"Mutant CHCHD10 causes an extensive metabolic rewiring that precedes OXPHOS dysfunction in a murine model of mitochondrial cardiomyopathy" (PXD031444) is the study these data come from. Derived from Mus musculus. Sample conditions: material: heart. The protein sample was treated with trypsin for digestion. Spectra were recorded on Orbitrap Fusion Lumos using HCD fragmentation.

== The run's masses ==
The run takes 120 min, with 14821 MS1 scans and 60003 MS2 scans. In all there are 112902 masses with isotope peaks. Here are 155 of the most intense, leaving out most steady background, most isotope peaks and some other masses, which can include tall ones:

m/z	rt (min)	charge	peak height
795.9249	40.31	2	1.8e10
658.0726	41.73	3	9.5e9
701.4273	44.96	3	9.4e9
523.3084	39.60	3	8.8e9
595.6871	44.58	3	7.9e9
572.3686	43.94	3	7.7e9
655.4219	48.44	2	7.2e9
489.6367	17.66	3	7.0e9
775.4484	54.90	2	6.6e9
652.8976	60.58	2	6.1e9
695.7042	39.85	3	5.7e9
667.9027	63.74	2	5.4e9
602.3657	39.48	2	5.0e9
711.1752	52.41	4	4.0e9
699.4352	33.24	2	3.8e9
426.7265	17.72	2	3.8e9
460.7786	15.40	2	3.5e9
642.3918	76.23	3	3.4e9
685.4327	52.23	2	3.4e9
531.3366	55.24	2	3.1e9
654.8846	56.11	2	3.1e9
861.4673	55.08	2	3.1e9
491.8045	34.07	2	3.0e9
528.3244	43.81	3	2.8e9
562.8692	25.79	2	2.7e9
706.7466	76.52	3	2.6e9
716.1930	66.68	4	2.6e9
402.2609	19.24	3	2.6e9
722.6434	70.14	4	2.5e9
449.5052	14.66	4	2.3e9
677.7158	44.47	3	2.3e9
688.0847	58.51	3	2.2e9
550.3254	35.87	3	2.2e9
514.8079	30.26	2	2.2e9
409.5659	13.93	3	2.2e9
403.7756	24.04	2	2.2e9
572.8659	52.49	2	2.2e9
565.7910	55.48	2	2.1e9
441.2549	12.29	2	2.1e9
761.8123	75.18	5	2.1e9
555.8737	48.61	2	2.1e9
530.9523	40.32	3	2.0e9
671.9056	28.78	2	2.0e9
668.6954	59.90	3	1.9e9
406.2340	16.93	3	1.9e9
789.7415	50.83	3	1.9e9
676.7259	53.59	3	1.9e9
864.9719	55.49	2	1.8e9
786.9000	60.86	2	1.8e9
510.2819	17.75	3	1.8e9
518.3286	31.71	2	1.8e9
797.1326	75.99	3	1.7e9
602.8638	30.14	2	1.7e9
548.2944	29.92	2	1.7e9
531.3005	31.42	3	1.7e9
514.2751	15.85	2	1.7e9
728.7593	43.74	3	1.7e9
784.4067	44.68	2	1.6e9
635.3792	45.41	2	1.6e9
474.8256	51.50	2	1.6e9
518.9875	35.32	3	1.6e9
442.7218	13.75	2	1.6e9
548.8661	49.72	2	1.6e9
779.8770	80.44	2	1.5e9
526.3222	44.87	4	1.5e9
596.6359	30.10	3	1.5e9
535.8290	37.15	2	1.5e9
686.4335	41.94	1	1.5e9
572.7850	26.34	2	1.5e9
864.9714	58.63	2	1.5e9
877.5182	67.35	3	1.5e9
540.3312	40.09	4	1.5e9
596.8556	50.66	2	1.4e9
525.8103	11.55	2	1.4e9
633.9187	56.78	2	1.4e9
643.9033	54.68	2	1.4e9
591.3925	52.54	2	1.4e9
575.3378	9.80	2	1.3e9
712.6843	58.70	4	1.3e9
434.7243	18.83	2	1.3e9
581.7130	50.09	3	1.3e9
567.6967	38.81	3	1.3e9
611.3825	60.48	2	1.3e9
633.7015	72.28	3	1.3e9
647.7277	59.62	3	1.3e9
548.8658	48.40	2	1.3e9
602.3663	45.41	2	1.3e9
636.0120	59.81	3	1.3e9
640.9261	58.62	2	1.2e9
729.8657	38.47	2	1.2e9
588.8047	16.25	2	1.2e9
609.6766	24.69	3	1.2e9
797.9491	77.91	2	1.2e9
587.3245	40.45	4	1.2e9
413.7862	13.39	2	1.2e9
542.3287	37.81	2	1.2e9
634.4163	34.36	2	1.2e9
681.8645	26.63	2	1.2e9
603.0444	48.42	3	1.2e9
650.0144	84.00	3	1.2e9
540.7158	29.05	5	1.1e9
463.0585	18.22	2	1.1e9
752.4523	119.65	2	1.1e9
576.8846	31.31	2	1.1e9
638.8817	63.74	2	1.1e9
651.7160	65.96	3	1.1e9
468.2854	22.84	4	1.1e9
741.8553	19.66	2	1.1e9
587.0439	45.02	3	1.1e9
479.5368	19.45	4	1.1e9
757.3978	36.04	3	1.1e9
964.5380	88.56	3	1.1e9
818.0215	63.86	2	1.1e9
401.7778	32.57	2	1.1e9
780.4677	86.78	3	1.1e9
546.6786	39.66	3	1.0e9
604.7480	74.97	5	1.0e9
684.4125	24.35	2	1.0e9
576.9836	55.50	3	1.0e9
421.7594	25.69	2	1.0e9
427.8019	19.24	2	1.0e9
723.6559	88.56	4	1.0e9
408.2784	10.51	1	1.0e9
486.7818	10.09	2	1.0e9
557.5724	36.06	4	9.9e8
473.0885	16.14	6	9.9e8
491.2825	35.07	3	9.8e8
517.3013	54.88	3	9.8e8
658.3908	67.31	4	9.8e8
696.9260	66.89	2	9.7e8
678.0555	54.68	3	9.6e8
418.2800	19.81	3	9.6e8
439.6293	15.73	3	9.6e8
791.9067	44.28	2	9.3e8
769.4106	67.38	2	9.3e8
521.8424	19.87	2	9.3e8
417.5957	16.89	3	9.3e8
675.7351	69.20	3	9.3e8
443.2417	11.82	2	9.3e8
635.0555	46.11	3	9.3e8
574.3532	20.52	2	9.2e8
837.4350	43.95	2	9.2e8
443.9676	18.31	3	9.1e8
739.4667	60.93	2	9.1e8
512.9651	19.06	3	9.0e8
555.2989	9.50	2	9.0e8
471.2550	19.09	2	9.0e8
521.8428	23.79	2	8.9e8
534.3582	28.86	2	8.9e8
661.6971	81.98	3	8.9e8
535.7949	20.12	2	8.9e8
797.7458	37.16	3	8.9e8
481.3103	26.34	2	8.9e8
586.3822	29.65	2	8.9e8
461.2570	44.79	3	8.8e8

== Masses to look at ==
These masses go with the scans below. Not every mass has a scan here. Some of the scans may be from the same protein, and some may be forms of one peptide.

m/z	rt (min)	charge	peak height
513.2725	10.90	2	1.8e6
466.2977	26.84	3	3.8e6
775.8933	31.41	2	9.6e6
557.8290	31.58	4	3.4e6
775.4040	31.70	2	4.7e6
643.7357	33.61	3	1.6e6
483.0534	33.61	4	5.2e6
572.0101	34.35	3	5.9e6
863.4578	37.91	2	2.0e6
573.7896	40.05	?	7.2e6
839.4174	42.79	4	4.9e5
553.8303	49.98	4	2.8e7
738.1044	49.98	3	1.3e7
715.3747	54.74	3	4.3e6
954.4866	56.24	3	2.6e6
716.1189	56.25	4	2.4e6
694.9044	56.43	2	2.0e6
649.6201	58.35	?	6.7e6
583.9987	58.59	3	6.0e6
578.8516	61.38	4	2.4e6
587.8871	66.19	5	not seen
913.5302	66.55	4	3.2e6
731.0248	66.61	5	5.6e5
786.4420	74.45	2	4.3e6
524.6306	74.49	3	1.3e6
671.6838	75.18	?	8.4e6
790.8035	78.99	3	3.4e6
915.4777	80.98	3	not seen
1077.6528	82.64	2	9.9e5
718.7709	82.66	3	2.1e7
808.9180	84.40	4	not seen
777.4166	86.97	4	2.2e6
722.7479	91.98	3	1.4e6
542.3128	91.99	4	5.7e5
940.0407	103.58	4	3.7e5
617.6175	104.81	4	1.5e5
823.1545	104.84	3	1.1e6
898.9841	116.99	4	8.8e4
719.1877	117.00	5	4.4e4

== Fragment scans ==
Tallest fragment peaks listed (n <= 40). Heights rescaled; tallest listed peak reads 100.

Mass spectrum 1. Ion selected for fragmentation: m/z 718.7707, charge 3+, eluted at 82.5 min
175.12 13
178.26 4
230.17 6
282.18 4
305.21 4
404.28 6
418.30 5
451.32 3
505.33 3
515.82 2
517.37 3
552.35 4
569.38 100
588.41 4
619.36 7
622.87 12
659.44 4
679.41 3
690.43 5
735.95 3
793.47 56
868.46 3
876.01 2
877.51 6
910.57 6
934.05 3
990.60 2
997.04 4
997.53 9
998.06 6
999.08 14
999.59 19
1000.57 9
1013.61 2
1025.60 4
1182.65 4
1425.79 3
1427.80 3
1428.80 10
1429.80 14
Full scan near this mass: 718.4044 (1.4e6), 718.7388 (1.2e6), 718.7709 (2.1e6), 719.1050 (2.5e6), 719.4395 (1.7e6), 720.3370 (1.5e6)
Ions assigned: 175.12 is y1 | 569.38 is y5 | 910.57 is y8 | 1025.60 is y9 | 876.01 is y16 2+ | 404.28 is b1 | 517.37 is b2 | 588.41 is b3 | 659.44 is b4 | 515.82 is b7 2+ | 622.87 is b9 2+ | 679.41 is b10 2+ | 735.95 is b11 2+ | 793.47 is b12 2+ | 877.51 is b14 2+ | 934.05 is b15 2+ | 990.60 is b16 2+ | 552.35 is y5-NH3 | 1013.61 is b7-NH3 | 282.18 is int(PAL) | 305.21 is intact tag
Candidate peptides:
* [TMTpro]-VIAATNRVDILDPALLR	0.99
Source protein: 26S proteasome regulatory subunit 6A (Psmc3, O88685)

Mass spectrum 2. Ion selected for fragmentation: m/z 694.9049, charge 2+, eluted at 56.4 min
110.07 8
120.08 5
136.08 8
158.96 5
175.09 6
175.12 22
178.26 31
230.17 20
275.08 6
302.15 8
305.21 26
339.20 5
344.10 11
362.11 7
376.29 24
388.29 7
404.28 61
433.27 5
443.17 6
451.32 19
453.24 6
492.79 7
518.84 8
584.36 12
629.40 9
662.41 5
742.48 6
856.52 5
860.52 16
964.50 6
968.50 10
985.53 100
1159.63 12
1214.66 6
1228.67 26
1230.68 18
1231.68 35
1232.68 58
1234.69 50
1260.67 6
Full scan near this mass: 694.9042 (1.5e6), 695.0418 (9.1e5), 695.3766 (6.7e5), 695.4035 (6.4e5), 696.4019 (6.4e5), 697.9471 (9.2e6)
Ions assigned: 175.12 is y1 | 985.53 is y8 | 404.28 is b1 | 629.40 is b3 | 742.48 is b4 | 856.52 is b5 | 968.50 is y8-NH3 | 376.29 is a1 | 339.20 is int(PQL) | 453.24 is int(PQLN) | 305.21 is intact tag
Candidate peptides:
* [TMTpro]-VPQLNQMVR	0.99
Source protein: Transferrin receptor protein 1 (Tfrc, Q62351)

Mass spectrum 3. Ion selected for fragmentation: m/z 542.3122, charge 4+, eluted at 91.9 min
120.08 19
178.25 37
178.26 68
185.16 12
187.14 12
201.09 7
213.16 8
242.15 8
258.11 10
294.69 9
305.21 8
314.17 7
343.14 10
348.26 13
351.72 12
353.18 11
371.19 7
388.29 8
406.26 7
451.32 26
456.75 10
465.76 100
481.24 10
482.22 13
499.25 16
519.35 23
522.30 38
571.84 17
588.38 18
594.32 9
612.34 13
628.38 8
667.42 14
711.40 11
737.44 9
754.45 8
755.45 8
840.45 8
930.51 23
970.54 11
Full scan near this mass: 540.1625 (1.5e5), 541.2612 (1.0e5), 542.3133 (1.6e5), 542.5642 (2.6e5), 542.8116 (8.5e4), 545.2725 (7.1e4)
Ions assigned: 451.32 is y1 | 588.38 is y2 | 294.69 is y2 2+ | 351.72 is y3 2+ | 930.51 is y5 | 465.76 is y5 2+ | 522.30 is y6 2+ | 571.84 is y7 2+ | 628.38 is y8 2+ | 242.15 is b2 | 499.25 is b4 | 612.34 is b5 | 711.40 is b6 | 840.45 is b7 | 353.18 is b3-NH3 | 481.24 is b4-H2O | 482.22 is b4-NH3 | 594.32 is b5-H2O | 185.16 is int(LV-CO) | 201.09 is int(EA) | 213.16 is int(LV) | 258.11 is int(QE) | 314.17 is int(EAI) | 343.14 is int(PMN) | 371.19 is int(IQE) | 305.21 is intact tag
Candidate peptides:
* QIQELVEAIVLPMNHK[TMTpro]	0.99
Source protein: 26S proteasome regulatory subunit 6A (Psmc3, O88685)

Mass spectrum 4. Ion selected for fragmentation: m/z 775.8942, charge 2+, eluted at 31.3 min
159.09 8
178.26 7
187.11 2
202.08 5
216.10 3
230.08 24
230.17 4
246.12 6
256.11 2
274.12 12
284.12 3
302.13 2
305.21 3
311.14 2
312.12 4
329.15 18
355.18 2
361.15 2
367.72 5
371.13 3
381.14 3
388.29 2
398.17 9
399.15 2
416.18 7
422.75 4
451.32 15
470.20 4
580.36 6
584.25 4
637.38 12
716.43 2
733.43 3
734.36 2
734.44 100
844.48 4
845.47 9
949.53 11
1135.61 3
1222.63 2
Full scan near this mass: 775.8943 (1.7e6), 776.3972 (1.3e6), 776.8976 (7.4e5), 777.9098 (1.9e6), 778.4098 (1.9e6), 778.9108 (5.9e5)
Ions assigned: 451.32 is y1 | 580.36 is y2 | 637.38 is y3 | 734.44 is y4 | 949.53 is y6 | 1135.61 is y7 | 1222.63 is y8 | 230.08 is b2 | 329.15 is b3 | 416.18 is b4 | 716.43 is y4-H2O | 844.48 is y5-H2O | 845.47 is y5-NH3 | 422.75 is y5-H2O 2+ | 311.14 is b3-H2O | 312.12 is b3-NH3 | 398.17 is b4-H2O | 399.15 is b4-NH3 | 584.25 is b5-H2O | 202.08 is a2 | 187.11 is int(VS) | 216.10 is int(SQ) | 246.12 is int(SW-CO) | 256.11 is int(SW-H2O) | 274.12 is int(SW) | 284.12 is int(PGE) | 302.13 is int(DVS) | 361.15 is int(SWS) | 159.09 is imm W | 305.21 is intact tag
Candidate peptides:
* NDVSWSQPGEK[TMTpro]	0.99
Source protein: Phosphatidylinositol-binding clathrin assembly protein (Picalm, Q7M6Y3)

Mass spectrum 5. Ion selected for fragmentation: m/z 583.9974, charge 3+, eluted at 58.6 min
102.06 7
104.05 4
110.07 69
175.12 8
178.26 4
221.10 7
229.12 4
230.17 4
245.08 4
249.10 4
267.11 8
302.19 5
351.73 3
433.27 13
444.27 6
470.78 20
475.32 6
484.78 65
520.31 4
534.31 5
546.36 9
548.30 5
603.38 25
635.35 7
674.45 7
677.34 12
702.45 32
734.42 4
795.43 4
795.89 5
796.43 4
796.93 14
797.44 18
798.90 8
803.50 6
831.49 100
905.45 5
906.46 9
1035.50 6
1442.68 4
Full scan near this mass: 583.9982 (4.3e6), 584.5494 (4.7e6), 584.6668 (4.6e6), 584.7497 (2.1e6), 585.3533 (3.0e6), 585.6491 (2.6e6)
Ions assigned: 175.12 is y1 | 444.27 is y8 2+ | 475.32 is b2 | 635.35 is b3 | 734.42 is b4 | 102.06 is imm E | 104.05 is imm M
Candidate peptides:
* [TMTpro]-AVC[Carbamidomethyl]VEAGMIALRR	0.90
Source protein: 26S proteasome regulatory subunit 6A (Psmc3, O88685)

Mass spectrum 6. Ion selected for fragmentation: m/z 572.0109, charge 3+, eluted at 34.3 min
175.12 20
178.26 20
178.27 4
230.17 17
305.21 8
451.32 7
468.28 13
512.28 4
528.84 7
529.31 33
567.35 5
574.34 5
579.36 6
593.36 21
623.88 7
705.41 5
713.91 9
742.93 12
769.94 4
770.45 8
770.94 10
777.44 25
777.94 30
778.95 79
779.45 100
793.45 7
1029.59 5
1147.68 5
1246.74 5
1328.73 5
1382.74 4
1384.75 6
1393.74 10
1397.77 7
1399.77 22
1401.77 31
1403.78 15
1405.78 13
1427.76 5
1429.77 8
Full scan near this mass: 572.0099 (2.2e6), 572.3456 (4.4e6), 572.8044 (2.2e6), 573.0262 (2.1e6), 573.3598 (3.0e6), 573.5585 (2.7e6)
Ions assigned: 175.12 is y1 | 529.31 is y5 | 1147.68 is y8 | 574.34 is y8 2+ | 1246.74 is y9 | 623.88 is y9 2+ | 468.28 is b1 | 567.35 is b2 | 528.84 is b4 2+ | 593.36 is b5 2+ | 713.91 is b8 2+ | 512.28 is y5-NH3 | 305.21 is intact tag
Candidate peptides:
* [TMTpro]-YVGK[TMTpro]EPSGLR	0.99
Source protein: Glutaminase kidney isoform, mitochondrial (Gls, D3Z7P3)

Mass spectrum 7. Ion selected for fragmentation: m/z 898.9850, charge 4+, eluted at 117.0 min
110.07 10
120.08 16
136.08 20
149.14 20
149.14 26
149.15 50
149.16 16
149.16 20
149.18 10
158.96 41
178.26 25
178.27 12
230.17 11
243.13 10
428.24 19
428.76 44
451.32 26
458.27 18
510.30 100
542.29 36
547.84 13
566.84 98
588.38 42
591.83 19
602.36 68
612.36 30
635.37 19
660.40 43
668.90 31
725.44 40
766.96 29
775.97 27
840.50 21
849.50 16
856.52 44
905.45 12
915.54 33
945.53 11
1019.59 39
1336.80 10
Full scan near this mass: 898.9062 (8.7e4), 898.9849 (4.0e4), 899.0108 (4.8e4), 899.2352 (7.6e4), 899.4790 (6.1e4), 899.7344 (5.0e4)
Ions assigned: 451.32 is y1 | 588.38 is y2 | 915.54 is y5 | 458.27 is y5 2+ | 547.84 is b4 2+ | 612.36 is b5 2+ | 1336.80 is b6 | 668.90 is b6 2+ | 725.44 is b7 2+ | 775.97 is b8 2+ | 849.50 is b9 2+ | 766.96 is b8-H2O 2+ | 840.50 is b9-H2O 2+ | 110.07 is imm H | 120.08 is imm F
Candidate peptides:
* [TMTpro]-K[TMTpro]IEDELITFVC[Carbamidomethyl]ETASATC[Carbamidomethyl]PMVHK[TMTpro] via the M+1 peak	0.90
Source protein: Collagen alpha-1(XIV) chain (Col14a1, Q80X19)

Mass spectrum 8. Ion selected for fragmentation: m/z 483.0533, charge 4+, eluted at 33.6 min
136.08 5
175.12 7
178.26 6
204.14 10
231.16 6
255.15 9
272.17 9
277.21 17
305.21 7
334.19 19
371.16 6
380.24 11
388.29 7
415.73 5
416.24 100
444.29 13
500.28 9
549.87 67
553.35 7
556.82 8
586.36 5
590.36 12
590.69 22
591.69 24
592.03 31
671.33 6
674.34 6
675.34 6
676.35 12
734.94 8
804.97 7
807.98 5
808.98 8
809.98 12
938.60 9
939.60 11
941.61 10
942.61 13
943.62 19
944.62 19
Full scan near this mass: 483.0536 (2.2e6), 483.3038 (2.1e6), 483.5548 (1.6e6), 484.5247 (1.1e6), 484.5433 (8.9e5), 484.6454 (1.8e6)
Ions assigned: 175.12 is y1 | 272.17 is y2 | 549.87 is y7 2+ | 734.94 is y11 2+ | 231.16 is b1 2+ | 416.24 is b5 2+ | 500.28 is b7 2+ | 556.82 is b8 2+ | 553.35 is b10 3+ | 255.15 is y2-NH3 | 371.16 is int(PGTD) | 305.21 is intact tag
Candidate peptides:
* [TMTpro]-RPGTDPALLK[TMTpro]PR	0.99
Source protein: Translation initiation factor IF-2, mitochondrial (Mtif2, Q91YJ5)

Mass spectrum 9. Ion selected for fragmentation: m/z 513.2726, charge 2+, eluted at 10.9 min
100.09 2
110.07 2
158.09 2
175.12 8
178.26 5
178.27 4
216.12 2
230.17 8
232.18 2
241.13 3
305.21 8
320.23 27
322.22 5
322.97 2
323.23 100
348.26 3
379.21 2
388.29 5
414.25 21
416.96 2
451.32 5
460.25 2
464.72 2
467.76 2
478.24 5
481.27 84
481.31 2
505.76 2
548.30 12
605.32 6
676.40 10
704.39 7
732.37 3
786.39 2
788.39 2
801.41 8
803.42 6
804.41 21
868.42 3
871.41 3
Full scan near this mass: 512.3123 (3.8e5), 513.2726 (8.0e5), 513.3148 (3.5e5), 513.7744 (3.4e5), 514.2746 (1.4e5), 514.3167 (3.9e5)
Ions assigned: 175.12 is y1 | 478.24 is y4 | 548.30 is b3 | 605.32 is b4 | 704.39 is b5 | 158.09 is y1-NH3 | 414.25 is y4-CH4SO | 676.40 is a5 | 481.27 is parent-CH4SO 2+ | 305.21 is intact tag
Candidate peptides:
* [TMTpro]-GADGVM[Oxidation]R	0.90
Source protein: Phosphatidylinositol-binding clathrin assembly protein (Picalm, Q7M6Y3) (or a close relative)

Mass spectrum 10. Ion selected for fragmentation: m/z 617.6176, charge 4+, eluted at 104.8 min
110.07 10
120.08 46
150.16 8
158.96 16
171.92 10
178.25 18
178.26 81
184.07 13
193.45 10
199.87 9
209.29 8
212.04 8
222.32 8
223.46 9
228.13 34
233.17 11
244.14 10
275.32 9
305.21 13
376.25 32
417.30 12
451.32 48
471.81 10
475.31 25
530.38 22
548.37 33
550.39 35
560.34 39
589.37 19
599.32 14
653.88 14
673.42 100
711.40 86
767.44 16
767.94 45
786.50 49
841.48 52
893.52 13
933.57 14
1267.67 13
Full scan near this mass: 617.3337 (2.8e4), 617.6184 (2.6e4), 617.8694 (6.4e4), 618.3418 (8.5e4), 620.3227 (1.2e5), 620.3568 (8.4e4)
Ions assigned: 475.31 is y6 2+ | 589.37 is y8 2+ | 653.88 is y9 2+ | 711.40 is y10 2+ | 767.94 is y11 2+ | 841.48 is y12 2+ | 376.25 is b1 | 560.34 is b3 | 673.42 is b4 | 786.50 is b5 | 933.57 is b6 | 120.08 is imm F | 305.21 is intact tag
Candidate peptides:
* [TMTpro]-APSIIFIDELDAIGTK[TMTpro]R	0.99
Source protein: 26S proteasome regulatory subunit 6A (Psmc3, O88685)

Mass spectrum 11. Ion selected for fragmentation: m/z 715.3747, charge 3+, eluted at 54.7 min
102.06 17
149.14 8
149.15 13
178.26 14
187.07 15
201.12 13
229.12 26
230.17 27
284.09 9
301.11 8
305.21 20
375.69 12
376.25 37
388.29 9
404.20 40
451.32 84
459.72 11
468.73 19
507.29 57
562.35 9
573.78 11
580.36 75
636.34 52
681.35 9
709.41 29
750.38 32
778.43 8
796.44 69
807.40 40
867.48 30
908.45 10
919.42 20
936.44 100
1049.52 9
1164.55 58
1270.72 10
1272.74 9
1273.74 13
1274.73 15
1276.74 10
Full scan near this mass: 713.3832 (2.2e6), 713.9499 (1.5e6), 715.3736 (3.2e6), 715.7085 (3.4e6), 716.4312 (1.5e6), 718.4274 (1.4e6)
Ions assigned: 451.32 is y1 | 580.36 is y2 | 709.41 is y3 | 796.44 is y4 | 867.48 is y5 | 376.25 is b1 | 507.29 is b2 | 636.34 is b3 | 750.38 is b4 | 807.40 is b5 | 936.44 is b6 | 1049.52 is b7 | 1164.55 is b8 | 562.35 is y2-H2O | 778.43 is y4-H2O | 919.42 is b6-NH3 | 908.45 is a6 | 187.07 is int(GE) | 201.12 is int(ID-CO) | 229.12 is int(ID) | 301.11 is int(ENG) | 102.06 is imm E | 305.21 is intact tag
Candidate peptides:
* [TMTpro]-AMENGEIDLASEEK[TMTpro]	0.99
Source protein: Oxysterol-binding protein-related protein 1 (Osbpl1a, Q91XL9)

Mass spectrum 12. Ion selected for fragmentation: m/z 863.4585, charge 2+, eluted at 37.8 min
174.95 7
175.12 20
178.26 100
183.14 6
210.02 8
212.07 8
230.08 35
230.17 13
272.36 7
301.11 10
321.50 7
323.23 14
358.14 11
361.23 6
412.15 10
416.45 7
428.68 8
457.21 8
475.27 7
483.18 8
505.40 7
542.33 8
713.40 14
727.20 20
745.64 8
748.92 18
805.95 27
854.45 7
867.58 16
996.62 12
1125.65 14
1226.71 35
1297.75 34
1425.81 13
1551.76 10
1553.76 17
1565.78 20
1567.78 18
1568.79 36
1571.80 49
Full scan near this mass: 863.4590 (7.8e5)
Ions assigned: 175.12 is y1 | 867.58 is y4 | 996.62 is y5 | 1125.65 is y6 | 1226.71 is y7 | 1297.75 is y8 | 1425.81 is y10 | 713.40 is y10 2+ | 748.92 is y11 2+ | 805.95 is y12 2+ | 230.08 is b2 | 301.11 is b3 | 358.14 is b4 | 212.07 is b2-H2O | 412.15 is b5-NH3 | 483.18 is b6-NH3 | 854.45 is parent-H2O 2+
Candidate peptides:
* DNAGAATEEFIK[TMTpro]R	0.99
Source protein: Fructose-bisphosphate aldolase C (Aldoc, P05063)

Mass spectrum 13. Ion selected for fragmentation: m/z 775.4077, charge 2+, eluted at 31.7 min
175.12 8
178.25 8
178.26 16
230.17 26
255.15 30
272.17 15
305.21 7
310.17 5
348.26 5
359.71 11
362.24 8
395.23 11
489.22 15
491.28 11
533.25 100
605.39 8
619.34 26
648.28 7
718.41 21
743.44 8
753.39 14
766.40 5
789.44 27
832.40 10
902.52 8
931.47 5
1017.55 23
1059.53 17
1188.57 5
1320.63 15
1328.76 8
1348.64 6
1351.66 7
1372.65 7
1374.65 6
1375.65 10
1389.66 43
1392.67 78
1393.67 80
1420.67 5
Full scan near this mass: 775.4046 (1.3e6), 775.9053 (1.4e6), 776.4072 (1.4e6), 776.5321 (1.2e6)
Ions assigned: 175.12 is y1 | 272.17 is y2 | 533.25 is y4 | 648.28 is y5 | 832.40 is y7 | 931.47 is y8 | 1059.53 is y9 | 1188.57 is y10 | 362.24 is b1 | 491.28 is b2 | 619.34 is b3 | 718.41 is b4 | 789.44 is b5 | 902.52 is b6 | 1017.55 is b7 | 255.15 is y2-NH3 | 766.40 is parent-H2O 2+ | 305.21 is intact tag
Candidate peptides:
* [TMTpro]-GEQVALDC[Carbamidomethyl]TPR	0.90
Source protein: Basal cell adhesion molecule (Bcam, Q9R069)

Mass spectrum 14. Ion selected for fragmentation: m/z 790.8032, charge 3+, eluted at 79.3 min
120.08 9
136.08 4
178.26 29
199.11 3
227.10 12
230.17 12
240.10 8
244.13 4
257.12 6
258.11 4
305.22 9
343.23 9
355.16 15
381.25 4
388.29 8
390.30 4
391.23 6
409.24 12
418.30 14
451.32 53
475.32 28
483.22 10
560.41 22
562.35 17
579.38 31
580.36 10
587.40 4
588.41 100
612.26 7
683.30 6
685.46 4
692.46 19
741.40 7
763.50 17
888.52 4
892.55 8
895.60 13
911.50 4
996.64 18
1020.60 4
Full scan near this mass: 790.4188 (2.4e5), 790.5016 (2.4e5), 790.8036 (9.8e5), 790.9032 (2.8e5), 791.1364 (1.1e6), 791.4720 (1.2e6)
Ions assigned: 451.32 is y1 | 579.38 is y2 | 692.46 is y3 | 763.50 is y4 | 892.55 is y5 | 1020.60 is y6 | 418.30 is b1 | 475.32 is b2 | 588.41 is b3 | 685.46 is b4 | 895.60 is b6 | 996.64 is b7 | 562.35 is y2-NH3 | 390.30 is a1 | 560.41 is a3 | 199.11 is int(TP) | 227.10 is int(PE) | 240.10 is int(EQ-H2O) | 257.12 is int(QQ) | 258.11 is int(EQ) | 355.16 is int(PEQ) | 409.24 is int(PPLT) | 483.22 is int(PEQQ) | 612.26 is int(PEQQE) | 683.30 is int(PEQQEA) | 305.22 is intact tag
Candidate peptides:
* [TMTpro]-LGLPPLTPEQQEALQK[TMTpro]	0.99
Source protein: Poly(U)-binding-splicing factor PUF60 (Puf60, Q3UEB3)

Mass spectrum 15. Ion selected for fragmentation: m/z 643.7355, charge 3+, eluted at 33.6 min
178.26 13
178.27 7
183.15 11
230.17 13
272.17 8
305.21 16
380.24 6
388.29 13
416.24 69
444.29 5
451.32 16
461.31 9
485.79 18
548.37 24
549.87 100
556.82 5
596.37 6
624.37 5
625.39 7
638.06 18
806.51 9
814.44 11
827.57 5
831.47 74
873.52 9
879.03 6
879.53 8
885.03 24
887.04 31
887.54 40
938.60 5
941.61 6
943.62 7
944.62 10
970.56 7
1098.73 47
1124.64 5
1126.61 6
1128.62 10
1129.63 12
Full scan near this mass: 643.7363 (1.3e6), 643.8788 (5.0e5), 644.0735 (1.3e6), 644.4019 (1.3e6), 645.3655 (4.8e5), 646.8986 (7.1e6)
Same neutral mass as scan 8, at another charge and at about the same time. Shared peaks include scan 8's b5 2+, b8 2+, y2 and y7 2+.
Ions assigned: 272.17 is y2 | 1098.73 is y7 | 549.87 is y7 2+ | 461.31 is b1 | 831.47 is b5 | 416.24 is b5 2+ | 556.82 is b8 2+ | 814.44 is b5-NH3 | 638.06 is parent-NH3 3+ | 827.57 is int(PALLK[TMTpro]) | 305.21 is intact tag
Candidate peptides:
* [TMTpro]-RPGTDPALLK[TMTpro]PR	0.90
Source protein: Translation initiation factor IF-2, mitochondrial (Mtif2, Q91YJ5)

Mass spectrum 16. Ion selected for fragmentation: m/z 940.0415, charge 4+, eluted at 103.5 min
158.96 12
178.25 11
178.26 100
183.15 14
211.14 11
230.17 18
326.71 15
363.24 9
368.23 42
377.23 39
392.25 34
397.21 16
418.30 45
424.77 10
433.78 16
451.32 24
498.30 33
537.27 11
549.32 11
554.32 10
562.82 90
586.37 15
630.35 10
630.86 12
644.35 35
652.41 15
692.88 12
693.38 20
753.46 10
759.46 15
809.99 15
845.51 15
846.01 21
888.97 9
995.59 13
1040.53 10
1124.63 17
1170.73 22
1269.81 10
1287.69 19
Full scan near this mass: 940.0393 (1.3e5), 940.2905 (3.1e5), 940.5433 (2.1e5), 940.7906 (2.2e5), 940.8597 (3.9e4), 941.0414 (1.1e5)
Ions assigned: 451.32 is y1 | 1170.73 is y5 | 1269.81 is y6 | 759.46 is y8 2+ | 809.99 is y9 2+ | 845.51 is y10 2+ | 418.30 is b1 | 652.41 is b3 | 326.71 is b3 2+ | 753.46 is b4 | 377.23 is b4 2+ | 433.78 is b5 2+ | 995.59 is b6 | 498.30 is b6 2+ | 1124.63 is b7 | 562.82 is b7 2+ | 1287.69 is b8 | 644.35 is b8 2+ | 692.88 is b9 2+ | 368.23 is b4-H2O 2+ | 424.77 is b5-H2O 2+ | 183.15 is int(PI-CO) | 211.14 is int(PI) | 397.21 is int(PIGE) | 693.38 is b9 2+ isotope | 846.01 is y10 2+ isotope
Candidate peptides:
* [TMTpro]-LPHTLEEYPIGEASILATFTVTEGK[TMTpro]K[TMTpro]	0.99
Source protein: Translation initiation factor IF-2, mitochondrial (Mtif2, Q91YJ5)

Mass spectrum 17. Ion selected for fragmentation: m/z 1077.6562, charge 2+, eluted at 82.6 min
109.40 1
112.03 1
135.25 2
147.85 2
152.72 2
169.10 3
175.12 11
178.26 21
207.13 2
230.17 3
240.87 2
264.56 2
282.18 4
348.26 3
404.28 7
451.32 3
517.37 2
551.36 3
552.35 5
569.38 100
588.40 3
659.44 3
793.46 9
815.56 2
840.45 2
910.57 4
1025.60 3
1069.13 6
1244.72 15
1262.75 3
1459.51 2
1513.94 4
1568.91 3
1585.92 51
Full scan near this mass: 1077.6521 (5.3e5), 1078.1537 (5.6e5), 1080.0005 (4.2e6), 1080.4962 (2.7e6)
The same neutral mass as scan 1, in a different charge state and at about the same time. Shared peaks include that scan's b2, b3, b4, b12 2+, y1, y5, y8 and y9.
Ions assigned: 175.12 is y1 | 569.38 is y5 | 910.57 is y8 | 1025.60 is y9 | 404.28 is b1 | 517.37 is b2 | 588.40 is b3 | 659.44 is b4 | 1244.72 is b9 | 1585.92 is b12 | 793.46 is b12 2+ | 552.35 is y5-NH3 | 1262.75 is y11-H2O | 1568.91 is b12-NH3 | 1069.13 is parent-NH3 2+ | 169.10 is int(PA) | 282.18 is int(PAL)
Candidate peptides:
* [TMTpro]-VIAATNRVDILDPALLR	0.99
Source protein: 26S proteasome regulatory subunit 6A (Psmc3, O88685)

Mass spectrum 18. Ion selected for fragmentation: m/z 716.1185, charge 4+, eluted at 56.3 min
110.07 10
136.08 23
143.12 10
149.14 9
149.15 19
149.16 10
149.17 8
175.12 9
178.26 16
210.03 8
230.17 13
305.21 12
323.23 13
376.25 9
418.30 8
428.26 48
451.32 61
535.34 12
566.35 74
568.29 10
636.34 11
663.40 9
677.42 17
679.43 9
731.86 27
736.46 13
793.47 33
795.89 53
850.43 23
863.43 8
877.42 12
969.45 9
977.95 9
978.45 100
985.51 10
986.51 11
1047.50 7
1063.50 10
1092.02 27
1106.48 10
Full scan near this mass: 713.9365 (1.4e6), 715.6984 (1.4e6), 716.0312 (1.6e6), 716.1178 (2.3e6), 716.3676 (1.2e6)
Ions assigned: 451.32 is y1 | 566.35 is y2 | 679.43 is y3 | 736.46 is y4 | 793.47 is y5 | 376.25 is b1 | 636.34 is b3 | 850.43 is b5 | 568.29 is b7 2+ | 731.86 is b10 2+ | 795.89 is b11 2+ | 877.42 is b12 2+ | 978.45 is b14 2+ | 1063.50 is b16 2+ | 1092.02 is b17 2+ | 969.45 is b14-H2O 2+ | 136.08 is imm Y | 305.21 is intact tag
Candidate peptides:
* [TMTpro]-AMEVDERPTEQYSDIGGLDK[TMTpro]	0.99
Source protein: 26S proteasome regulatory subunit 6A (Psmc3, O88685)

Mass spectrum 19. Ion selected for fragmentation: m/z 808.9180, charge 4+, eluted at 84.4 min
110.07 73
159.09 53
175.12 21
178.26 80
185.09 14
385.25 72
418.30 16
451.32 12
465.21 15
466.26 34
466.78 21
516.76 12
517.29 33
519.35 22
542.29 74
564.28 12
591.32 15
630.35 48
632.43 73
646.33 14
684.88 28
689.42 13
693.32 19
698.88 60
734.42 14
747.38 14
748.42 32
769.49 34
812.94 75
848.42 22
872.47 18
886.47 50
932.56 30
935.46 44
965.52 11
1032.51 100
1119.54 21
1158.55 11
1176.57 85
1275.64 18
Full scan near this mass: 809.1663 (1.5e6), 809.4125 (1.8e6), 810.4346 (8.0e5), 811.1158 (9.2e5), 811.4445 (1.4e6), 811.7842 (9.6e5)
Ions assigned: 175.12 is y1 | 517.29 is y4 | 646.33 is y5 | 747.38 is y6 | 848.42 is y7 | 935.46 is y8 | 1032.51 is y9 | 516.76 is y9 2+ | 1119.54 is y10 | 1176.57 is y11 | 1275.64 is y12 | 418.30 is b1 | 519.35 is b2 | 632.43 is b3 | 769.49 is b4 | 385.25 is b4 2+ | 932.56 is b5 | 466.78 is b5 2+ | 630.35 is b8 2+ | 698.88 is b9 2+ | 466.26 is b9 3+ | 748.42 is b10 2+ | 812.94 is b11 2+ | 542.29 is b11 3+ | 886.47 is b12 2+ | 591.32 is b12 3+ | 1158.55 is y11-H2O | 185.09 is int(SP) | 465.21 is int(PTEH) | 564.28 is int(PTEHV) | 693.32 is int(PTEHVE) | 110.07 is imm H | 159.09 is imm W
Candidate peptides:
* [TMTpro]-LTLHYPTEHVEFWVGSPSTTEGWVR	0.99
Source protein: Basal cell adhesion molecule (Bcam, Q9R069)

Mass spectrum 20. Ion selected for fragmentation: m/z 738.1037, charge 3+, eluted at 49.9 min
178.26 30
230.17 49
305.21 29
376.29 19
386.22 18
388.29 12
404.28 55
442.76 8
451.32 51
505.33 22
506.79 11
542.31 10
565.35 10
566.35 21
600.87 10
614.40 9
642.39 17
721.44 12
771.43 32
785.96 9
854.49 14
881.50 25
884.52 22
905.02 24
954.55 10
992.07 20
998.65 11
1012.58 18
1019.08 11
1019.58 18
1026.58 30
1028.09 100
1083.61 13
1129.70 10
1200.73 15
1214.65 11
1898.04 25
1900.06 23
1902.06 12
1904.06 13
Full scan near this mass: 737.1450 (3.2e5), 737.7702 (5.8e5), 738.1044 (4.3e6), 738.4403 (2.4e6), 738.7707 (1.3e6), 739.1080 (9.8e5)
Ions assigned: 451.32 is y1 | 566.35 is y2 | 998.65 is y3 | 1129.70 is y4 | 565.35 is y4 2+ | 1200.73 is y5 | 600.87 is y5 2+ | 721.44 is y7 2+ | 785.96 is y8 2+ | 854.49 is y9 2+ | 905.02 is y10 2+ | 404.28 is b1 | 505.33 is b2 | 642.39 is b3 | 771.43 is b4 | 386.22 is b4 2+ | 884.52 is b5 | 442.76 is b5 2+ | 1012.58 is b6 | 506.79 is b6 2+ | 1083.61 is b7 | 542.31 is b7 2+ | 1214.65 is b8 | 881.50 is b10 2+ | 376.29 is a1 | 614.40 is a3 | 305.21 is intact tag
Candidate peptides:
* [TMTpro]-VTHELQAMK[TMTpro]DK[TMTpro]	0.99
Source protein: 26S proteasome regulatory subunit 6A (Psmc3, O88685)

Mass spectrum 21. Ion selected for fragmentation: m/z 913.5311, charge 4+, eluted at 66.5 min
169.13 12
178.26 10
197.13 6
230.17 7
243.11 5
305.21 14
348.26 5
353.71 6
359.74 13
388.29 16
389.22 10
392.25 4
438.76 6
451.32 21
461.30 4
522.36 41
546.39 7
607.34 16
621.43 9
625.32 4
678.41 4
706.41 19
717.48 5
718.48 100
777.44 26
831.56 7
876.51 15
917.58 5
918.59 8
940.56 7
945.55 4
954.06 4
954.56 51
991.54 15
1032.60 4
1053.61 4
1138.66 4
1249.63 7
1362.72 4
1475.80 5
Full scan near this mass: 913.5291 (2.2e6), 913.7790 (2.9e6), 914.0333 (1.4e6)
Ions assigned: 451.32 is y1 | 522.36 is y2 | 621.43 is y3 | 718.48 is y4 | 359.74 is y4 2+ | 831.56 is y5 | 918.59 is y6 | 392.25 is b1 | 607.34 is b3 | 706.41 is b4 | 777.44 is b5 | 876.51 is b6 | 991.54 is b7 | 1249.63 is b11 | 1362.72 is b12 | 1475.80 is b13 | 954.56 is b14 2+ | 1053.61 is b16 2+ | 1138.66 is b18 2+ | 945.55 is b14-H2O 2+ | 678.41 is a4 | 169.13 is int(PV-CO) | 197.13 is int(PV) | 243.11 is int(QN) | 546.39 is int(LK[TMTpro]) | 305.21 is intact tag
Candidate peptides:
* [TMTpro]-STNVAVDSGGGLLK[TMTpro]PTVASQNQSLPVAK[TMTpro]	0.99
Source protein: a variant or close relative of Phosphatidylinositol-binding clathrin assembly protein (Picalm, Q7M6Y3)

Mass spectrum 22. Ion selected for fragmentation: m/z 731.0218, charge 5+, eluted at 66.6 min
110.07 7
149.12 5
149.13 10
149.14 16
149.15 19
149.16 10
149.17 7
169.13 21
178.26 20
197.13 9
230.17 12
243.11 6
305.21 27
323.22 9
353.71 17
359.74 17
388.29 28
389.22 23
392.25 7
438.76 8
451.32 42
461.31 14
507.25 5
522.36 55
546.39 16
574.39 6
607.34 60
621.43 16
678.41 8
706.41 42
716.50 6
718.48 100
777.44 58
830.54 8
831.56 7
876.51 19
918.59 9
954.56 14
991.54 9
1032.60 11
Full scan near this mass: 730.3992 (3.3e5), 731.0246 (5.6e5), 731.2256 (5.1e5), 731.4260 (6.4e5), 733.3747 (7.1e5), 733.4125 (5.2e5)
The same neutral mass as scan 21, at another charge and at about the same time. Shared peaks include scan 21's b14 2+, y1, y2, y3, y4, y4 2+, y5 and y6.
Ions assigned: 451.32 is y1 | 522.36 is y2 | 621.43 is y3 | 718.48 is y4 | 359.74 is y4 2+ | 831.56 is y5 | 918.59 is y6 | 392.25 is b1 | 607.34 is b3 | 706.41 is b4 | 777.44 is b5 | 876.51 is b6 | 991.54 is b7 | 954.56 is b14 2+ | 678.41 is a4 | 169.13 is int(PV-CO) | 197.13 is int(PV) | 243.11 is int(QN) | 546.39 is int(LK[TMTpro]) | 716.50 is int(GLLK[TMTpro]) | 305.21 is intact tag
Candidate peptides:
* [TMTpro]-STNVAVDSGGGLLK[TMTpro]PTVASQNQSLPVAK[TMTpro]	0.90
Source protein: a variant or close relative of Phosphatidylinositol-binding clathrin assembly protein (Picalm, Q7M6Y3)

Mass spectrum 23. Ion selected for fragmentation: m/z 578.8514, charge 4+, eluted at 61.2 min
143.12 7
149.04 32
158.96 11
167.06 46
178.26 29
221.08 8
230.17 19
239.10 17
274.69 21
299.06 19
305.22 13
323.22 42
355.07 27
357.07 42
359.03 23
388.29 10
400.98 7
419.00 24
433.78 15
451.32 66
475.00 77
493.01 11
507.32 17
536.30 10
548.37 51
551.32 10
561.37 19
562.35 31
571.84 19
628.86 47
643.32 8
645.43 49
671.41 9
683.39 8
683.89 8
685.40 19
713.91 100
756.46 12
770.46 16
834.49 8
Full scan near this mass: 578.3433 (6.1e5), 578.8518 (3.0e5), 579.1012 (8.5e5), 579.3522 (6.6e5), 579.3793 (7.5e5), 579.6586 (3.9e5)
Ions assigned: 451.32 is y1 | 548.37 is y2 | 274.69 is y2 2+ | 645.43 is y3 | 323.22 is y3 2+ | 433.78 is b2 2+ | 507.32 is b3 2+ | 571.84 is b4 2+ | 628.86 is b5 2+ | 685.40 is b6 2+ | 713.91 is b7 2+ | 770.46 is b8 2+ | 834.49 is b9 2+ | 756.46 is y4-NH3 | 305.22 is intact tag
Candidate peptides:
* [TMTpro]-EK[TMTpro]FENLGIQPPK[TMTpro]	0.99
Source protein: 26S proteasome regulatory subunit 6A (Psmc3, O88685)

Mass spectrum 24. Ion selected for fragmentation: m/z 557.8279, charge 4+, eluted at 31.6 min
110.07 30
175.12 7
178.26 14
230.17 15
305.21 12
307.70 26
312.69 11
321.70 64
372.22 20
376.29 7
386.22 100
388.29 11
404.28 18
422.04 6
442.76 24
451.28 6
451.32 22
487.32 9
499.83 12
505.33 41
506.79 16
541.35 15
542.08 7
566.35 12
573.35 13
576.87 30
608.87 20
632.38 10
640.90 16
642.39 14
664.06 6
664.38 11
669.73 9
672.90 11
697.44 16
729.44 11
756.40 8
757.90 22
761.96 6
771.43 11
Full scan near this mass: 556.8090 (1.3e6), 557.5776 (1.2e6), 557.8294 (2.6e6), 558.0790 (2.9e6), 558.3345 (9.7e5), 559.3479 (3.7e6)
Against scan 20, the neutral mass is about 15.99 Da heavier. Shared peaks include scan 20's b2, b3, b4, b4 2+, b5 2+, b6 2+, y1 and y2. Shifted by that mass, divided by the ion's charge: that scan's y4 2+ to 573.35, y5 2+ to 608.87, y7 2+ to 729.44.
Ions assigned: 451.32 is y1 | 566.35 is y2 | 499.83 is y3 2+ | 573.35 is y4 2+ | 608.87 is y5 2+ | 672.90 is y6 2+ | 729.44 is y7 2+ | 404.28 is b1 | 505.33 is b2 | 642.39 is b3 | 321.70 is b3 2+ | 771.43 is b4 | 386.22 is b4 2+ | 442.76 is b5 2+ | 506.79 is b6 2+ | 541.35 is y4-CH4SO 2+ | 576.87 is y5-CH4SO 2+ | 640.90 is y6-CH4SO 2+ | 664.38 is y6-NH3 2+ | 697.44 is y7-CH4SO 2+ | 487.32 is b2-H2O | 312.69 is b3-H2O 2+ | 376.29 is a1 | 110.07 is imm H | 305.21 is intact tag
Candidate peptides:
* [TMTpro]-VTHELQAM[Oxidation]K[TMTpro]DK[TMTpro]	0.99
Source protein: 26S proteasome regulatory subunit 6A (Psmc3, O88685)

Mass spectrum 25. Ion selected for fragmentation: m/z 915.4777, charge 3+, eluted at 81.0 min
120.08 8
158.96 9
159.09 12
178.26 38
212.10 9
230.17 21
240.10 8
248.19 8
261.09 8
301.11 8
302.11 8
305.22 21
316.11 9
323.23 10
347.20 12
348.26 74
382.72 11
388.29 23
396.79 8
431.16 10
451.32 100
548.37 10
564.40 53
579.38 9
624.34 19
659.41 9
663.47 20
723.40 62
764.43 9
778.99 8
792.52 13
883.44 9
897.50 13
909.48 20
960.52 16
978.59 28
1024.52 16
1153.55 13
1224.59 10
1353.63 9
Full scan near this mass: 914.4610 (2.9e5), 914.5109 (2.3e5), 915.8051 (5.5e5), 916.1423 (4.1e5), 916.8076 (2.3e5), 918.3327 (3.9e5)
Ions assigned: 451.32 is y1 | 564.40 is y2 | 663.47 is y3 | 792.52 is y4 | 978.59 is y6 | 624.34 is b3 | 723.40 is b4 | 909.48 is b5 | 1024.52 is b6 | 1153.55 is b7 | 1224.59 is b8 | 1353.63 is b9 | 659.41 is b4-CH4SO | 960.52 is b6-CH4SO | 301.11 is int(QDG) | 302.11 is int(WD) | 316.11 is int(DEA) | 431.16 is int(WDE) | 159.09 is imm W | 305.22 is intact tag
Candidate peptides:
* [TMTpro]-M[Oxidation]ATVWDEAEQDGIGEEVLK[TMTpro]	0.90
Source protein: 26S proteasome regulatory subunit 6A (Psmc3, O88685)

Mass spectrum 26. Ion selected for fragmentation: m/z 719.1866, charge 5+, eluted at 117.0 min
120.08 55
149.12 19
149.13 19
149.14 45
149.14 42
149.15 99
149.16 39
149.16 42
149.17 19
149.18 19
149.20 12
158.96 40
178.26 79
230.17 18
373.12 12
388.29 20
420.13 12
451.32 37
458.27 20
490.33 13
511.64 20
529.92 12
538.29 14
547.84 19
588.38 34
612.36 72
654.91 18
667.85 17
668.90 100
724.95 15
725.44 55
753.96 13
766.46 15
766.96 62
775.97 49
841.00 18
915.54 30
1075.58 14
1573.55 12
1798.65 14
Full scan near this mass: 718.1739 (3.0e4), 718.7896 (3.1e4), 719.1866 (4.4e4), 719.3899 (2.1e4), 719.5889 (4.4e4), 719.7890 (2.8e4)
Ions assigned: 451.32 is y1 | 588.38 is y2 | 915.54 is y5 | 458.27 is y5 2+ | 1075.58 is y6 | 538.29 is y6 2+ | 667.85 is y9 2+ | 490.33 is b3 2+ | 547.84 is b4 2+ | 612.36 is b5 2+ | 668.90 is b6 2+ | 725.44 is b7 2+ | 775.97 is b8 2+ | 766.96 is b8-H2O 2+ | 841.00 is b9-NH3 2+ | 120.08 is imm F
Candidate peptides:
* [TMTpro]-K[TMTpro]IEDELITFVC[Carbamidomethyl]ETASATC[Carbamidomethyl]PMVHK[TMTpro]	0.99
Source protein: Collagen alpha-1(XIV) chain (Col14a1, Q80X19)

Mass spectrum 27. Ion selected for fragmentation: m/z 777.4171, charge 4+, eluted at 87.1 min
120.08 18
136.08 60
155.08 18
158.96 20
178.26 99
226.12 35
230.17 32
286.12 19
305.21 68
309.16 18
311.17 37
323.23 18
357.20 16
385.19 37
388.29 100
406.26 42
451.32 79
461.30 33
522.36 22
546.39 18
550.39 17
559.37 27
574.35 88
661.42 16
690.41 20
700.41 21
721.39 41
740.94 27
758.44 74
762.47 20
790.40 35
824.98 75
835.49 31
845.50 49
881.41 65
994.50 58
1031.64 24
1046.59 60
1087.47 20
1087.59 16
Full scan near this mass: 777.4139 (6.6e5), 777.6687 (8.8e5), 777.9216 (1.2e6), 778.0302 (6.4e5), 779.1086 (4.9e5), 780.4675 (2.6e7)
Ions assigned: 451.32 is y1 | 559.37 is y4 2+ | 690.41 is y6 2+ | 740.94 is y7 2+ | 824.98 is y9 2+ | 721.39 is b3 | 881.41 is b4 | 994.50 is b5 | 120.08 is imm F | 136.08 is imm Y | 305.21 is intact tag
Candidate peptides:
* [TMTpro]-WTEC[Carbamidomethyl]LYSVDPATFDAYK[TMTpro]K[TMTpro]	0.90
Source protein: Oxysterol-binding protein-related protein 1 (Osbpl1a, Q91XL9)

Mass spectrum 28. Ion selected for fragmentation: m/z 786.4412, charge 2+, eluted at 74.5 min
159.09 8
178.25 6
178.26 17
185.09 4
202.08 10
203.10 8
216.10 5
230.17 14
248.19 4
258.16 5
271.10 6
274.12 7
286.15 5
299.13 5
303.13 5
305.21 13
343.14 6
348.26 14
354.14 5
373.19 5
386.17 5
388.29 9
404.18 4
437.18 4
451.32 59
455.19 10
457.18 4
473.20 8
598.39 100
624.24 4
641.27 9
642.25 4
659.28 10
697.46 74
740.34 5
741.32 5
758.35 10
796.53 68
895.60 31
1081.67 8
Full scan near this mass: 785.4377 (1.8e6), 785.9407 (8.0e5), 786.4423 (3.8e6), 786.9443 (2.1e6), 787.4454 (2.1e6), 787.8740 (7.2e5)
Ions assigned: 451.32 is y1 | 598.39 is y2 | 697.46 is y3 | 796.53 is y4 | 895.60 is y5 | 1081.67 is y6 | 203.10 is b2 | 404.18 is b4 | 185.09 is b2-H2O | 299.13 is b3-H2O | 386.17 is b4-H2O | 473.20 is b5-H2O | 659.28 is b6-H2O | 758.35 is b7-H2O | 202.08 is int(NS) | 216.10 is int(TN) | 258.16 is int(WV-CO) | 274.12 is int(SW) | 286.15 is int(WV) | 303.13 is int(TNS) | 373.19 is int(SWV) | 159.09 is imm W | 305.21 is intact tag
Candidate peptides:
* TTNSSWVVVFK[TMTpro]	0.99
Source protein: Phosphatidylinositol-binding clathrin assembly protein (Picalm, Q7M6Y3)

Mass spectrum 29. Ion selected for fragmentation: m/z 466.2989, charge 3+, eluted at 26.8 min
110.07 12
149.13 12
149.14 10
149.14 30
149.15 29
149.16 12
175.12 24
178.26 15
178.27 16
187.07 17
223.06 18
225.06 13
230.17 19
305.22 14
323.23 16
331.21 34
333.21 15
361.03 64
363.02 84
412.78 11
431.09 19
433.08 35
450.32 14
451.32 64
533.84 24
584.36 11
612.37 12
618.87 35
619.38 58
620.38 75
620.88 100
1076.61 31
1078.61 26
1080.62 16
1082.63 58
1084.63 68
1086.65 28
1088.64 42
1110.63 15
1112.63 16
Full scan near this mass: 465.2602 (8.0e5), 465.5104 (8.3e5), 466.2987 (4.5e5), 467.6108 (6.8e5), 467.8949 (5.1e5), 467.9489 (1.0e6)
Ions assigned: 175.12 is y1 | 331.21 is y3 | 412.78 is b2 2+ | 533.84 is b4 2+ | 305.22 is intact tag
Candidate peptides:
* [TMTpro]-SK[TMTpro]LEVGR	0.90
Source protein: Protein BUD31 homolog (Bud31, Q6PGH1)

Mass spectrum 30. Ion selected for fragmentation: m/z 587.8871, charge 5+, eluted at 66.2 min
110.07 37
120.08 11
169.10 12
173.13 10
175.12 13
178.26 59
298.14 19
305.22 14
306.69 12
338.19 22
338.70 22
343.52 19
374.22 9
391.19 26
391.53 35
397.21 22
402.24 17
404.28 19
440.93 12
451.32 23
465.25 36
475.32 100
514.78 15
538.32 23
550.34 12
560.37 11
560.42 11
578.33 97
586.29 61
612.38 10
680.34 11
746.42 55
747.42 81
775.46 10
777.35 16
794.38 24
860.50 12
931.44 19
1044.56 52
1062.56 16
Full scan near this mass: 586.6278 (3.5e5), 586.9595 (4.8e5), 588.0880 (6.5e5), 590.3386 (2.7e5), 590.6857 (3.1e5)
Ions assigned: 175.12 is y1 | 402.24 is y3 | 680.34 is y5 | 794.38 is y6 | 931.44 is y7 | 475.32 is b2 | 612.38 is b3 | 306.69 is b3 2+ | 586.29 is b7 2+ | 391.19 is b7 3+ | 777.35 is y6-NH3 | 465.25 is int(HDLV) | 110.07 is imm H | 120.08 is imm F | 305.22 is intact tag | 391.53 is b7 3+ isotope
Candidate peptides:
* [TMTpro]-GIHFC[Carbamidomethyl]HDLVSLC[Carbamidomethyl]NFHNYDNLR	0.90
Source protein: Glutaminase kidney isoform, mitochondrial (Gls, D3Z7P3)

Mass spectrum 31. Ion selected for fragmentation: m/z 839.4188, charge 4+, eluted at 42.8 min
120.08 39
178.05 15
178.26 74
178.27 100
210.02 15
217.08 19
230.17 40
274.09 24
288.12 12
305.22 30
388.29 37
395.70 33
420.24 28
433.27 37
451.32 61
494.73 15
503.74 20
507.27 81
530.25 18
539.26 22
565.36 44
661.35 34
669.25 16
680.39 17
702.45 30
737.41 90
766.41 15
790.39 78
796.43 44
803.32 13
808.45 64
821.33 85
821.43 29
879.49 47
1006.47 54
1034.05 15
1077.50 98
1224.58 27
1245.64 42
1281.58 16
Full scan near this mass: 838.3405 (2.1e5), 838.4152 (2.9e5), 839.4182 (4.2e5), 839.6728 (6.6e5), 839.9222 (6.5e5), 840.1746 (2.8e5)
Ions assigned: 451.32 is y1 | 565.36 is y2 | 680.39 is y3 | 737.41 is y4 | 808.45 is y5 | 879.49 is y6 | 420.24 is b1 | 507.27 is b2 | 661.35 is b4 | 790.39 is b5 | 1006.47 is b7 | 1077.50 is b8 | 1224.58 is b9 | 1281.58 is b10 | 217.08 is int(TD) | 288.12 is int(GET) | 766.41 is int(GK[TMTpro]EM[Oxidation]) | 120.08 is imm F | 305.22 is intact tag
Candidate peptides:
* [TMTpro]-DSPGETDAFGNSEGK[TMTpro]EM[Oxidation]VAAGDNK[TMTpro]	0.99
Source protein: Glutaminase kidney isoform, mitochondrial (Gls, D3Z7P3)

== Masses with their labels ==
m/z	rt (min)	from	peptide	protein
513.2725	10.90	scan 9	[TMTpro]-GADGVM[Oxidation]R	Picalm (or a close relative)
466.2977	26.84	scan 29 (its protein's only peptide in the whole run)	[TMTpro]-SK[TMTpro]LEVGR	Bud31 (rests on one peptide)
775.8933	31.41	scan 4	NDVSWSQPGEK[TMTpro]	Picalm
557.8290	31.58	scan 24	[TMTpro]-VTHELQAM[Oxidation]K[TMTpro]DK[TMTpro]	Psmc3
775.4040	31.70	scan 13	[TMTpro]-GEQVALDC[Carbamidomethyl]TPR	Bcam
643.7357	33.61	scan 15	[TMTpro]-RPGTDPALLK[TMTpro]PR	Mtif2
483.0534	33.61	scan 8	[TMTpro]-RPGTDPALLK[TMTpro]PR	Mtif2
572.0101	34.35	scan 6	[TMTpro]-YVGK[TMTpro]EPSGLR	Gls
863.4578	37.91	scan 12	DNAGAATEEFIK[TMTpro]R	Aldoc
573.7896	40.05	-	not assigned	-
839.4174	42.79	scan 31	[TMTpro]-DSPGETDAFGNSEGK[TMTpro]EM[Oxidation]VAAGDNK[TMTpro]	Gls
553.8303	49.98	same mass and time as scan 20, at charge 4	[TMTpro]-VTHELQAMK[TMTpro]DK[TMTpro]	Psmc3
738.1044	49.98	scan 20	[TMTpro]-VTHELQAMK[TMTpro]DK[TMTpro]	Psmc3
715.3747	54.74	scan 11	[TMTpro]-AMENGEIDLASEEK[TMTpro]	Osbpl1a
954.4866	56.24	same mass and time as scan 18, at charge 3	[TMTpro]-AMEVDERPTEQYSDIGGLDK[TMTpro]	Psmc3
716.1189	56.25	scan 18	[TMTpro]-AMEVDERPTEQYSDIGGLDK[TMTpro]	Psmc3
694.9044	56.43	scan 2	[TMTpro]-VPQLNQMVR	Tfrc
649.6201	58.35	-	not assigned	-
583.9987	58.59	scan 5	[TMTpro]-AVC[Carbamidomethyl]VEAGMIALRR	Psmc3
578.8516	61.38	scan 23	[TMTpro]-EK[TMTpro]FENLGIQPPK[TMTpro]	Psmc3
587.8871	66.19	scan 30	[TMTpro]-GIHFC[Carbamidomethyl]HDLVSLC[Carbamidomethyl]NFHNYDNLR	Gls
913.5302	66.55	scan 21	[TMTpro]-STNVAVDSGGGLLK[TMTpro]PTVASQNQSLPVAK[TMTpro]	a variant or close relative of Picalm
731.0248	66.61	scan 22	[TMTpro]-STNVAVDSGGGLLK[TMTpro]PTVASQNQSLPVAK[TMTpro]	a variant or close relative of Picalm
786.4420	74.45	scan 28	TTNSSWVVVFK[TMTpro]	Picalm
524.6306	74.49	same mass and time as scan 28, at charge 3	TTNSSWVVVFK[TMTpro]	Picalm
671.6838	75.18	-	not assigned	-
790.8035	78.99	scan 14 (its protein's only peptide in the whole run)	[TMTpro]-LGLPPLTPEQQEALQK[TMTpro]	Puf60 (rests on one peptide)
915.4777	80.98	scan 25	[TMTpro]-M[Oxidation]ATVWDEAEQDGIGEEVLK[TMTpro]	Psmc3
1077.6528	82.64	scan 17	[TMTpro]-VIAATNRVDILDPALLR	Psmc3
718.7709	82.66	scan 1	[TMTpro]-VIAATNRVDILDPALLR	Psmc3
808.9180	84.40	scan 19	[TMTpro]-LTLHYPTEHVEFWVGSPSTTEGWVR	Bcam
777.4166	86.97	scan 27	[TMTpro]-WTEC[Carbamidomethyl]LYSVDPATFDAYK[TMTpro]K[TMTpro]	Osbpl1a
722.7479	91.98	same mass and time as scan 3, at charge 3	QIQELVEAIVLPMNHK[TMTpro]	Psmc3
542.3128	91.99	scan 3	QIQELVEAIVLPMNHK[TMTpro]	Psmc3
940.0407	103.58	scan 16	[TMTpro]-LPHTLEEYPIGEASILATFTVTEGK[TMTpro]K[TMTpro]	Mtif2
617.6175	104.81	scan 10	[TMTpro]-APSIIFIDELDAIGTK[TMTpro]R	Psmc3
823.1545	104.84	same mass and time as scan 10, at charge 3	[TMTpro]-APSIIFIDELDAIGTK[TMTpro]R	Psmc3
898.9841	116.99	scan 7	[TMTpro]-K[TMTpro]IEDELITFVC[Carbamidomethyl]ETASATC[Carbamidomethyl]PMVHK[TMTpro] via the M+1 peak	Col14a1
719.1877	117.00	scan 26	[TMTpro]-K[TMTpro]IEDELITFVC[Carbamidomethyl]ETASATC[Carbamidomethyl]PMVHK[TMTpro]	Col14a1

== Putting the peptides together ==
- Scans 1, 3, 5, 10, 17, 18, 20, 23, 24 and 25: 8 peptides of 26S proteasome regulatory subunit 6A (Psmc3, O88685). These scans cover residues 20-38, 65-75, 177-224, 282-298, 331-347 and 401-413 of its 442 residues.
- Scans 4, 9, 21, 22 and 28: 4 peptides of Phosphatidylinositol-binding clathrin assembly protein (Picalm, Q7M6Y3) or of its close relatives.
- Scans 6, 30 and 31: 3 peptides of Glutaminase kidney isoform, mitochondrial (Gls, D3Z7P3). These scans cover residues 112-135, 313-322 and 519-539 of its 674 residues.
- Scans 8, 15 and 16: 2 peptides of Translation initiation factor IF-2, mitochondrial (Mtif2, Q91YJ5). These scans cover residues 168-179 and 614-639 of its 727 residues.
- Scans 11 and 27: 2 peptides of Oxysterol-binding protein-related protein 1 (Osbpl1a, Q91XL9). These scans cover residues 775-792 and 880-893 of its 950 residues.
- Scans 13 and 19: 2 peptides of Basal cell adhesion molecule (Bcam, Q9R069). These scans cover residues 40-50 and 251-275 of its 622 residues.